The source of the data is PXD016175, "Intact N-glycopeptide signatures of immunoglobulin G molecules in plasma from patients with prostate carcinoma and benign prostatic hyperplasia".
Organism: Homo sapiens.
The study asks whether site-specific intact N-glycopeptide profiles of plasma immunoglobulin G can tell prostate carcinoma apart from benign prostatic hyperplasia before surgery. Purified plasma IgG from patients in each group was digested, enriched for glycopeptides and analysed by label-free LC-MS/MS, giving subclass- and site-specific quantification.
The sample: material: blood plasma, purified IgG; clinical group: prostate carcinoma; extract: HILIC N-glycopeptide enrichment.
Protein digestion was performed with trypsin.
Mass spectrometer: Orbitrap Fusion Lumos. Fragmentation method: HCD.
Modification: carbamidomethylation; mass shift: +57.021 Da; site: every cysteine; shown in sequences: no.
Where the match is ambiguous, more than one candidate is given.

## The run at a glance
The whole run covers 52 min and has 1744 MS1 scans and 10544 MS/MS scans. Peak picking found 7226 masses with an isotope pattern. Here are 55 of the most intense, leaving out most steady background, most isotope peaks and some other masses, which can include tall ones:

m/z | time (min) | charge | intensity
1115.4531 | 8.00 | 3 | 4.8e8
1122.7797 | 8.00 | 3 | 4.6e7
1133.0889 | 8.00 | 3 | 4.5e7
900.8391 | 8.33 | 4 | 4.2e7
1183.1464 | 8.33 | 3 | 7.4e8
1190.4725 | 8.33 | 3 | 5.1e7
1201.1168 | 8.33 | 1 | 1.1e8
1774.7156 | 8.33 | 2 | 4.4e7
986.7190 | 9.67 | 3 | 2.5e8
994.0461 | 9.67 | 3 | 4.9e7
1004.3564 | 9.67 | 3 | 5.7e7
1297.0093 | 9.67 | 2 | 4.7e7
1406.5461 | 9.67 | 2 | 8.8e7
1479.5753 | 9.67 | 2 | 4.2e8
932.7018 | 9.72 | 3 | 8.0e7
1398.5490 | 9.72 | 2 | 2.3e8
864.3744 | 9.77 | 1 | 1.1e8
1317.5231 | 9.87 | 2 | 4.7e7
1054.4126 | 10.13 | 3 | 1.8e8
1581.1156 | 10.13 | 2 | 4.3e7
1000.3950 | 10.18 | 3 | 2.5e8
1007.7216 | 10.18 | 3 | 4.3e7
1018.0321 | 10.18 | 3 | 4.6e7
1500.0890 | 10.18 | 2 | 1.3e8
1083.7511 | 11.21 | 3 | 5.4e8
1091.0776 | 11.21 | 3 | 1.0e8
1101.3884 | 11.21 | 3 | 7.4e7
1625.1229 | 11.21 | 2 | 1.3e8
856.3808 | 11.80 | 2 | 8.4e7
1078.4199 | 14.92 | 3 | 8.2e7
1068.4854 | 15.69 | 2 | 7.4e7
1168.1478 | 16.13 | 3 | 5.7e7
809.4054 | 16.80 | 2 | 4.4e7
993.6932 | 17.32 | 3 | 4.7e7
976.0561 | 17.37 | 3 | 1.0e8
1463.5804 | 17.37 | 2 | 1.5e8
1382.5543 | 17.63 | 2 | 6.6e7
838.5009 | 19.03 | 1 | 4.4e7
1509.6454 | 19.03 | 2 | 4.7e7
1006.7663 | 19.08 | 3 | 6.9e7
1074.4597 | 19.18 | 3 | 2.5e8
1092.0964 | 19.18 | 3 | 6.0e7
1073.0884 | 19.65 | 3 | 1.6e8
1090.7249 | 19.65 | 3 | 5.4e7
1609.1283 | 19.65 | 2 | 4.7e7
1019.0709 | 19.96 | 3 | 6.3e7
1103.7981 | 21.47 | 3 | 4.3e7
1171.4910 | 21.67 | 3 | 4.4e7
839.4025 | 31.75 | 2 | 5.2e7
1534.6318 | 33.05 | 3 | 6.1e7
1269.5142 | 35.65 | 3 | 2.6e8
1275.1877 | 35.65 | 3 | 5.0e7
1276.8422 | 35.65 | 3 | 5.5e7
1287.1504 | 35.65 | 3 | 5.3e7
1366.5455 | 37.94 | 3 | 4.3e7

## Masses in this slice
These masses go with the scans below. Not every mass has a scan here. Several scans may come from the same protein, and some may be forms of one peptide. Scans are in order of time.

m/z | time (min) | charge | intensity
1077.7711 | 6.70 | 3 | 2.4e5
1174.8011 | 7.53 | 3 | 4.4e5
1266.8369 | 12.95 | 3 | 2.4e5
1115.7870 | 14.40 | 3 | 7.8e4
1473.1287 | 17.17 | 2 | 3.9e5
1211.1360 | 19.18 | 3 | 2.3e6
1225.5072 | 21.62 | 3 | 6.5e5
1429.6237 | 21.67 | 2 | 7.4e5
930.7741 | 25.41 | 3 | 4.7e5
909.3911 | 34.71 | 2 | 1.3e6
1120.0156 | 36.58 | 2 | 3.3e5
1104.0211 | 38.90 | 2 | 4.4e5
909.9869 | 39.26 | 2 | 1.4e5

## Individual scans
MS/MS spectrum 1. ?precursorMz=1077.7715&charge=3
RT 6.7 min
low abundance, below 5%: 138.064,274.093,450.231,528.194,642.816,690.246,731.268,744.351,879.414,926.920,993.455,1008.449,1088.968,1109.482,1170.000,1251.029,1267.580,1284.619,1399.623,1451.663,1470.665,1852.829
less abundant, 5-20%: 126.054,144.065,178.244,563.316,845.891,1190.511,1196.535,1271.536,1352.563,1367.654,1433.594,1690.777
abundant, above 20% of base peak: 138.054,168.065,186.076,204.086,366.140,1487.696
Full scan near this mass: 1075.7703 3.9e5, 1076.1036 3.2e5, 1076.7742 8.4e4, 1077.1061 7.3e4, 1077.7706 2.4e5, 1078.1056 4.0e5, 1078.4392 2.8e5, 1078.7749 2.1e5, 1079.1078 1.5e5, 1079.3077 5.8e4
Annotation:
138.054	HexNAc fragment oxonium
144.065	HexNAc fragment oxonium
168.065	HexNAc-2H2O oxonium
186.076	HexNAc-H2O oxonium
204.086	HexNAc oxonium
366.140	HexHexNAc oxonium
450.231	y4+
528.194	Hex2HexNAc oxonium
563.316	y5+
642.816	Y0++
744.351	Y1++
845.891	Y2++
879.414	y8+
926.920	Y3++
993.455	y9+
1088.968	Y5++
1284.619	Y0+
1487.696	Y1+
1690.777	Y2+
1852.829	Y3+
Top hit: YKN(HexNAc4Hex7)NSDISSTR (confidence 90%)
From: Immunoglobulin heavy constant mu (IGHM, P01871)

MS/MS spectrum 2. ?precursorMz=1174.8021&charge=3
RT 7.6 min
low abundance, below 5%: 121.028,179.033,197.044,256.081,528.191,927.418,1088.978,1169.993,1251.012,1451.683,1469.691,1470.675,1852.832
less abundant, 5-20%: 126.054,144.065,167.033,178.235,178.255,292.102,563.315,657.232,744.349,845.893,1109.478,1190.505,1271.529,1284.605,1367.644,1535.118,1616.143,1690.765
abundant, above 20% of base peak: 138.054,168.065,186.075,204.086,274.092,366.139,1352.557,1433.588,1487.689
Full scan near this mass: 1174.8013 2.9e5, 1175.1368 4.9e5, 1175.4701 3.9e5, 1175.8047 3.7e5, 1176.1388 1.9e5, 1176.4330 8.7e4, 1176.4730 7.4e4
Annotation: none made
Top hit: no reliable match

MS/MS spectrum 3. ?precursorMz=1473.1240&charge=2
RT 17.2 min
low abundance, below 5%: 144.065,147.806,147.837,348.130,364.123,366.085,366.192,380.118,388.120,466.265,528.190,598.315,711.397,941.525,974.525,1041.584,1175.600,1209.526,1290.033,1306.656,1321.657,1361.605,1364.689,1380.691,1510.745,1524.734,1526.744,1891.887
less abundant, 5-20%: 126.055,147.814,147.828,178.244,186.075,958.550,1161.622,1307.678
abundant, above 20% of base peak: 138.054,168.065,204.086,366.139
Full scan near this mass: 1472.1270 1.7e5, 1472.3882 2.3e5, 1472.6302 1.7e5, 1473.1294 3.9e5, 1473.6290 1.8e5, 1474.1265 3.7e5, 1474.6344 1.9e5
Annotation:
138.054	HexNAc fragment oxonium
144.065	HexNAc fragment oxonium
168.065	HexNAc-2H2O oxonium
186.075	HexNAc-H2O oxonium
204.086	HexNAc oxonium
366.139	HexHexNAc oxonium
466.265	b5-H2O+
528.190	Hex2HexNAc oxonium
598.315	b6+
711.397	b7+
958.550	Y0+
1161.622	Y1+
1307.678	Y1+Fuc+
1364.689	Y2+
1510.745	Y2+Fuc+
1526.744	Y3+
Top hit: TPLTANITK carrying about 1986 Da of N-glycan of unsettled composition, taking the precursor as the M+1 isotope peak (confidence 90%)
From: Immunoglobulin alpha-2 heavy chain (P0DOX2) (or a close relative)

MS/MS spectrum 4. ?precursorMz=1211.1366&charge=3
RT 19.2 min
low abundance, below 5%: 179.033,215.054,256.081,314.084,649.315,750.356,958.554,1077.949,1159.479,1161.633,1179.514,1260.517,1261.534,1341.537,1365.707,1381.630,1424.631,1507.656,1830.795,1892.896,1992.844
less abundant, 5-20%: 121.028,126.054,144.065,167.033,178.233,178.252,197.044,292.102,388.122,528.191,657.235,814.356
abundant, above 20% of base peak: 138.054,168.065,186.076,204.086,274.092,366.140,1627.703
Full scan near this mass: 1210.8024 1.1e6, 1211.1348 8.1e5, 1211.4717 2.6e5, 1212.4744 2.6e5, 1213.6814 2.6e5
Annotation: none made
Top hit: unassigned

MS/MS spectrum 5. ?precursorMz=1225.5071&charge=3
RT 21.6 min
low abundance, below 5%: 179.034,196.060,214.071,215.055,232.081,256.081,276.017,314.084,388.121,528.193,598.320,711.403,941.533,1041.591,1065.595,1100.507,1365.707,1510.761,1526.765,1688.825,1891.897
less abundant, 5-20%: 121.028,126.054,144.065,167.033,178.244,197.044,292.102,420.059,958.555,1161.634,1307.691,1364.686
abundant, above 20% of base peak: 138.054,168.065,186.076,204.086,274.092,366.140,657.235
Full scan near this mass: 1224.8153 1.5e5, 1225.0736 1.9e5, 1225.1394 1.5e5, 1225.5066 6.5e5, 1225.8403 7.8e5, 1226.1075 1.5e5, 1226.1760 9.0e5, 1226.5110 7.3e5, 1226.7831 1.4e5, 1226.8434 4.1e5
Annotation:
138.054	HexNAc fragment oxonium
144.065	HexNAc fragment oxonium
168.065	HexNAc-2H2O oxonium
186.076	HexNAc-H2O oxonium
204.086	HexNAc oxonium
274.092	NeuAc-H2O oxonium
292.102	NeuAc oxonium
366.140	HexHexNAc oxonium
528.193	Hex2HexNAc oxonium
598.320	b6+
657.235	HexHexNAcNeuAc oxonium
711.403	b7+
958.555	Y0+
1161.634	Y1+
1307.691	Y1+Fuc+
1510.761	Y2+Fuc+
1526.765	Y3+
1688.825	Y4+
Top hit: TPLTAN(HexNAc5Hex6Fuc1NeuAc2)ITK (confidence 90%)
From: Immunoglobulin alpha-2 heavy chain (P0DOX2) (or a close relative)

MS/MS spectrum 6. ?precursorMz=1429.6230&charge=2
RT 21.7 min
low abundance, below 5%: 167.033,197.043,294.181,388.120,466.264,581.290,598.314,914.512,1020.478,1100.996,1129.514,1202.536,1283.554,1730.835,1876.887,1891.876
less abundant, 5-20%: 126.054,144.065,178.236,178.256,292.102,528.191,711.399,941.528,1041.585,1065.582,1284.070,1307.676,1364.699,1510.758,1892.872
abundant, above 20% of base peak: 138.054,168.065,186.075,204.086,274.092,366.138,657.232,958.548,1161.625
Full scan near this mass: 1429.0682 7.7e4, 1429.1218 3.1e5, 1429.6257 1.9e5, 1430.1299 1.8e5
Annotation:
138.054	HexNAc fragment oxonium
144.065	HexNAc fragment oxonium
168.065	HexNAc-2H2O oxonium
186.075	HexNAc-H2O oxonium
204.086	HexNAc oxonium
274.092	NeuAc-H2O oxonium
292.102	NeuAc oxonium
294.181	b3-H2O+
366.138	HexHexNAc oxonium
466.264	b5-H2O+
528.191	Hex2HexNAc oxonium
581.290	b6-NH3+
598.314	b6+
657.232	HexHexNAcNeuAc oxonium
711.399	b7+
958.548	Y0+
1161.625	Y1+
1307.676	Y1+Fuc+
1364.699	Y2+
1510.758	Y2+Fuc+
Top hit: TPLTAN(HexNAc4Hex4Fuc1NeuAc1)ITK selected as M+2 (confidence 90%)
From: Immunoglobulin alpha-2 heavy chain (P0DOX2) (or a close relative)

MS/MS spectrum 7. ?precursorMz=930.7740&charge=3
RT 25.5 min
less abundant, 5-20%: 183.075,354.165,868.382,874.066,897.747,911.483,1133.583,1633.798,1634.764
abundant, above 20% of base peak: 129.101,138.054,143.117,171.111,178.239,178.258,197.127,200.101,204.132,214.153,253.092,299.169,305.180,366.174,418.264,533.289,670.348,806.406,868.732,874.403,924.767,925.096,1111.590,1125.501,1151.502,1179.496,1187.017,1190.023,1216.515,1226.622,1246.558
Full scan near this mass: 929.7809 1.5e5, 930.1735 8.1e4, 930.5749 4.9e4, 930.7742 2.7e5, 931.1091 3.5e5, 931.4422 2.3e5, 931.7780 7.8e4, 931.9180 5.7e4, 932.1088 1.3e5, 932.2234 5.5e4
Annotation:
129.101	y1-H2O+
143.117	a2+
171.111	b2+
200.101	int(AQ)
204.132	y2+
253.092	int(HD)
299.169	b3+
305.180	y3+
366.174	int(IHD)
418.264	y4+
533.289	y5+
670.348	y6+
806.406	y14++
874.066	y22+++
874.403	y22+++ M+1
897.747	y23+++
911.483	y8+
924.767	precursor-H2O+++
925.096	precursor-NH3+++
1111.590	y10+
1125.501	y19++
1151.502	a10+
1179.496	b10+
1187.017	b20++
1190.023	y20++
1226.622	y11+
1246.558	y21++
Top hit: VAQLEAQCQEPCKDTVQIHDITGK and a sodium ion in place of a proton (+21.982 Da), position not fixed by the fragments (confidence 90%)
From: Fibrinogen gamma chain (FGG, P02679)

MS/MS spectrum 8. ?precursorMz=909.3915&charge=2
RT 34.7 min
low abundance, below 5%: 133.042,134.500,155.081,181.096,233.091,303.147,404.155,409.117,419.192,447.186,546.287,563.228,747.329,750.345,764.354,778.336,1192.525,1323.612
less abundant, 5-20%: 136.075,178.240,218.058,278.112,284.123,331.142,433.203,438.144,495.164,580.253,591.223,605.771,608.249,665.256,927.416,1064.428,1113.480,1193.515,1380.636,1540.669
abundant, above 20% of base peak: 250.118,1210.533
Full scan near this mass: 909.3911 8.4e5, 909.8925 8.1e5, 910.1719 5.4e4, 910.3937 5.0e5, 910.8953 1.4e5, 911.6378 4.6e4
Annotation:
133.042	Imm-C(cam)
136.075	Imm-Y
155.081	int(PG)
218.058	int(CG)
250.118	a2+
278.112	b2+
284.123	int(PGE)
331.142	int(CGL)
433.203	y4+
438.144	b3+
447.186	int(PGEY)
495.164	b4+
546.287	y5+
580.253	a5+
591.223	b5-NH3+
605.771	y10++
608.249	b5+
665.256	int(PGEYW(diox))
747.329	y6-NH3+
764.354	y6+
778.336	int(PGEYW(diox)L)
927.416	y7+
1113.480	y9+
1192.525	y10-H2O+
1193.515	y10-NH3+
1210.533	y10+
1323.612	y11+
1380.636	y12+
1540.669	y13+
Top hit: NYCGLPGEYW(diox)LGNDK (confidence 90%)
From: Fibrinogen beta chain (FGB, P02675)

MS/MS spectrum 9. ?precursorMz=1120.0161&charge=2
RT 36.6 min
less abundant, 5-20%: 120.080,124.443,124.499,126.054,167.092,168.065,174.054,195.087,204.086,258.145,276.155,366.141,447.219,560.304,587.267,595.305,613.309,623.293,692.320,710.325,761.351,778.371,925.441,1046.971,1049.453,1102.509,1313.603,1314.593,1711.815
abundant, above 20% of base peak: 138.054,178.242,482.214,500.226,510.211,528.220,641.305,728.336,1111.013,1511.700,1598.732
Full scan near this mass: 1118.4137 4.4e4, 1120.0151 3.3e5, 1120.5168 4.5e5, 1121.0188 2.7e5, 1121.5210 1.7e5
Annotation:
120.080	Imm-F
167.092	int(GH-CO)
195.087	int(GH)
258.145	y2-H2O+
276.155	y2+
447.219	y4+
500.226	a5+
510.211	b5-H2O+
528.220	b5+
560.304	y5+
587.267	int(PTGTTE)
613.309	a6+
623.293	b6-H2O+
641.305	b6+
710.325	b7-H2O+
728.336	b7+
761.351	y6-NH3+
778.371	y6+
925.441	y7+
1046.971	b19++
1111.013	precursor-H2O++
1313.603	y11+
1314.593	b13+
1511.700	y13+
1598.732	y14+
1711.815	y15+
Top hit: EGFGHLSPTGTTEFW(diox)LGNEK (confidence 90%)
From: Fibrinogen gamma chain (FGG, P02679)

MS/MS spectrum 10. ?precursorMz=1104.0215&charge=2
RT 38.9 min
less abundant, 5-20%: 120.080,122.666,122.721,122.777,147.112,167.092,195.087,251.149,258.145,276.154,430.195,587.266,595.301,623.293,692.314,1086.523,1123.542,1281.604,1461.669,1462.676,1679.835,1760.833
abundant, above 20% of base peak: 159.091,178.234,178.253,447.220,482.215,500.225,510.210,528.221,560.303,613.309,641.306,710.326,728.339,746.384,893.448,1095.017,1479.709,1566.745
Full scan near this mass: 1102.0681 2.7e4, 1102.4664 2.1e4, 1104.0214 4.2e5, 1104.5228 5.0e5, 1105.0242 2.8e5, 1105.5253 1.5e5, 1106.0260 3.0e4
Against scan 9, this peptide measures about 31.99 Da lighter. The peaks in common include scan 9's b5+, b6+, b7+, y2+, y4+ and y5+. Shifted by that mass: scan 9's y6+ to 746.384, y7+ to 893.448, y11+ to 1281.604, y13+ to 1479.709, y14+ to 1566.745.
Annotation:
120.080	Imm-F
147.112	y1+
159.091	Imm-W
167.092	int(GH-CO)
195.087	int(GH)
251.149	int(HL)
258.145	y2-H2O+
276.154	y2+
430.195	y4-NH3+
447.220	y4+
500.225	a5+
510.210	b5-H2O+
528.221	b5+
560.303	y5+
587.266	int(PTGTTE)
613.309	a6+
623.293	b6-H2O+
641.306	b6+
710.326	b7-H2O+
728.339	b7+
746.384	y6+
893.448	y7+
1095.017	precursor-H2O++
1123.542	y9+
1281.604	y11+
1461.669	b14+
1462.676	y13-NH3+
1479.709	y13+
1566.745	y14+
1679.835	y15+
1760.833	b16+
Top hit: EGFGHLSPTGTTEFWLGNEK (confidence 99%)
From: Fibrinogen gamma chain (FGG, P02679)

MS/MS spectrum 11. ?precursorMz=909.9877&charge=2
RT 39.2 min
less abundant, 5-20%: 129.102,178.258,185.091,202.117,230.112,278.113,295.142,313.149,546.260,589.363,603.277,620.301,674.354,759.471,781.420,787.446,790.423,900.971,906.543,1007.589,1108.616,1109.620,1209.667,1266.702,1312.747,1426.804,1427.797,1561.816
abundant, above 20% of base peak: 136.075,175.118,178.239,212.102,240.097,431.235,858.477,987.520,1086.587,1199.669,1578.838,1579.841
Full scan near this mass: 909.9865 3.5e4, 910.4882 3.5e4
Annotation:
175.118	y1+
202.117	a2+
212.102	b2-H2O+
230.112	b2+
313.149	b3-CH4SO+
900.971	precursor-NH3++
1086.587	y10+
1199.669	y11+
1312.747	y12+
Top hit: TQM(ox)ELLQAGLSRTPTR selected as M+1 (confidence 50%); or FASVFGTMPLKVVEHR selected as M+1 (confidence 5%); or something unlisted (confidence 45%)
The fragments do not clearly separate these candidates.
From: Chromodomain-helicase-DNA-binding protein 7 (CHD7, Q9P2D1), if the peptide is right

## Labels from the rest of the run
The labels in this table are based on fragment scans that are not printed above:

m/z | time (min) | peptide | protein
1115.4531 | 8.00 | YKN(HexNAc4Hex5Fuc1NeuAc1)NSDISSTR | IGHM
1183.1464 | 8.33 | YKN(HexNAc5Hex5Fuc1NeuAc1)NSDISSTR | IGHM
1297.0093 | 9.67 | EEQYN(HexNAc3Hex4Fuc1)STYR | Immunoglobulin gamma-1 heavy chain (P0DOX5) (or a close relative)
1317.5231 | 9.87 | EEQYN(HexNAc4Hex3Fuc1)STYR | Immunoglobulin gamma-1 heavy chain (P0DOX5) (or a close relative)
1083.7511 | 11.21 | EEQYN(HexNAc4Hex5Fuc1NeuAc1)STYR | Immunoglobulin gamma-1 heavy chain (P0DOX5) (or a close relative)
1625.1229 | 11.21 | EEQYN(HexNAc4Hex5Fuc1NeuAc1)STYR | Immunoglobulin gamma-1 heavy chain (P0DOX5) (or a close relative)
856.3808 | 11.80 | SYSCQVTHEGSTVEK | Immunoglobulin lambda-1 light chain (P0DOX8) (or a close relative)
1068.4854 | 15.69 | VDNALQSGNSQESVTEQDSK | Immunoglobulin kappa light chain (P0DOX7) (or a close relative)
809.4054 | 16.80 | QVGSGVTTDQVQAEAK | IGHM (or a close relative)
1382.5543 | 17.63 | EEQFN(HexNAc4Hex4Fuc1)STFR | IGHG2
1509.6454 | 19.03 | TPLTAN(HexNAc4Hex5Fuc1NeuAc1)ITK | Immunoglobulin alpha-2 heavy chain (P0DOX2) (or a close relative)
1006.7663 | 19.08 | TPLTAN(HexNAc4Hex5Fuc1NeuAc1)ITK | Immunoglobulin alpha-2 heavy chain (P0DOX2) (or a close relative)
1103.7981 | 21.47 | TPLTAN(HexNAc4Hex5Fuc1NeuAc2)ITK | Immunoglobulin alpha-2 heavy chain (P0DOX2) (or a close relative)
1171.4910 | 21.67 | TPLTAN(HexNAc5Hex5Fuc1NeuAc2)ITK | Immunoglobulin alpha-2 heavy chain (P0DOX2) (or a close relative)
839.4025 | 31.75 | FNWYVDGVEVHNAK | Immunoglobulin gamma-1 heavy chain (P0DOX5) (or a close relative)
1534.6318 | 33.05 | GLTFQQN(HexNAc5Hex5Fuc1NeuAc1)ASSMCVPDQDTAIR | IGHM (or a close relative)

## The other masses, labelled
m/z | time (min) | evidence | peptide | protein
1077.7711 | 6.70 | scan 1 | YKN(HexNAc4Hex7)NSDISSTR | IGHM
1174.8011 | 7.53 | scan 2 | no label | -
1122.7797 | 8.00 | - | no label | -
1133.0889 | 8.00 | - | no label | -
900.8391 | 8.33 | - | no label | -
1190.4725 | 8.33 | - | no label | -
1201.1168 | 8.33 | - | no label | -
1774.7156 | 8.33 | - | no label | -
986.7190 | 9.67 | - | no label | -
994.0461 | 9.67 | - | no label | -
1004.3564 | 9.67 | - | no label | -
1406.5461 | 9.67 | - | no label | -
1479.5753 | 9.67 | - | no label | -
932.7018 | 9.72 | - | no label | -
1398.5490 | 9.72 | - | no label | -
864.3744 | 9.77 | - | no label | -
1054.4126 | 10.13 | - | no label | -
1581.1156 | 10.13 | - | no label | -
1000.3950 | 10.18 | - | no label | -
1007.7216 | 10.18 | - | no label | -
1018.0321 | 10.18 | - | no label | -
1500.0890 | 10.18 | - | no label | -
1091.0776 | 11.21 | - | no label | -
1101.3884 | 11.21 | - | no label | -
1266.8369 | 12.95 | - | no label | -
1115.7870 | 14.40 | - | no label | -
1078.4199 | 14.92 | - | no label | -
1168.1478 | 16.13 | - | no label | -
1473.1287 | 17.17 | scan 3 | TPLTANITK with an N-glycan of about 1986 Da, composition not settled, taking the precursor as the M+1 isotope peak | Immunoglobulin alpha-2 heavy chain (P0DOX2) (or a close relative)
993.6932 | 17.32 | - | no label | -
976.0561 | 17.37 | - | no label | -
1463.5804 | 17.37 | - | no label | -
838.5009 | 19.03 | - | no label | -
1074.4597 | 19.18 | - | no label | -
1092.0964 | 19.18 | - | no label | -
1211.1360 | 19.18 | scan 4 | no label | -
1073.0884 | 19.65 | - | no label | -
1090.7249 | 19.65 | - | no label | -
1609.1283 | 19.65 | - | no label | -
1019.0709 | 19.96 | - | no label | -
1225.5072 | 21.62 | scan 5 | TPLTAN(HexNAc5Hex6Fuc1NeuAc2)ITK | Immunoglobulin alpha-2 heavy chain (P0DOX2) (or a close relative)
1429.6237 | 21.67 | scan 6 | TPLTAN(HexNAc4Hex4Fuc1NeuAc1)ITK selected as M+2 | Immunoglobulin alpha-2 heavy chain (P0DOX2) (or a close relative)
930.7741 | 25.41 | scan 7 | VAQLEAQCQEPCKDTVQIHDITGK with a sodium ion in place of a proton (+21.982 Da); the site is not settled | FGG
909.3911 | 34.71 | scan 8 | NYCGLPGEYW(diox)LGNDK | FGB
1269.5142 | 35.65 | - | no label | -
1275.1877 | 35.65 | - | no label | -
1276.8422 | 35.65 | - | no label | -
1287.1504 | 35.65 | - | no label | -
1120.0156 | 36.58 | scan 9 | EGFGHLSPTGTTEFW(diox)LGNEK | FGG
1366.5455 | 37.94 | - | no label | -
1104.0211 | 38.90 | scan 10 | EGFGHLSPTGTTEFWLGNEK | FGG
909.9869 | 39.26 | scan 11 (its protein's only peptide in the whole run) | TQM(ox)ELLQAGLSRTPTR selected as M+1 (uncertain) | CHD7, if the peptide is right (rests on one peptide)

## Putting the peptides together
- Scans 7, 9 and 10: 2 peptides of Fibrinogen gamma chain (FGG, P02679). These scans cover residues 154-177 and 239-258 of its 453 residues.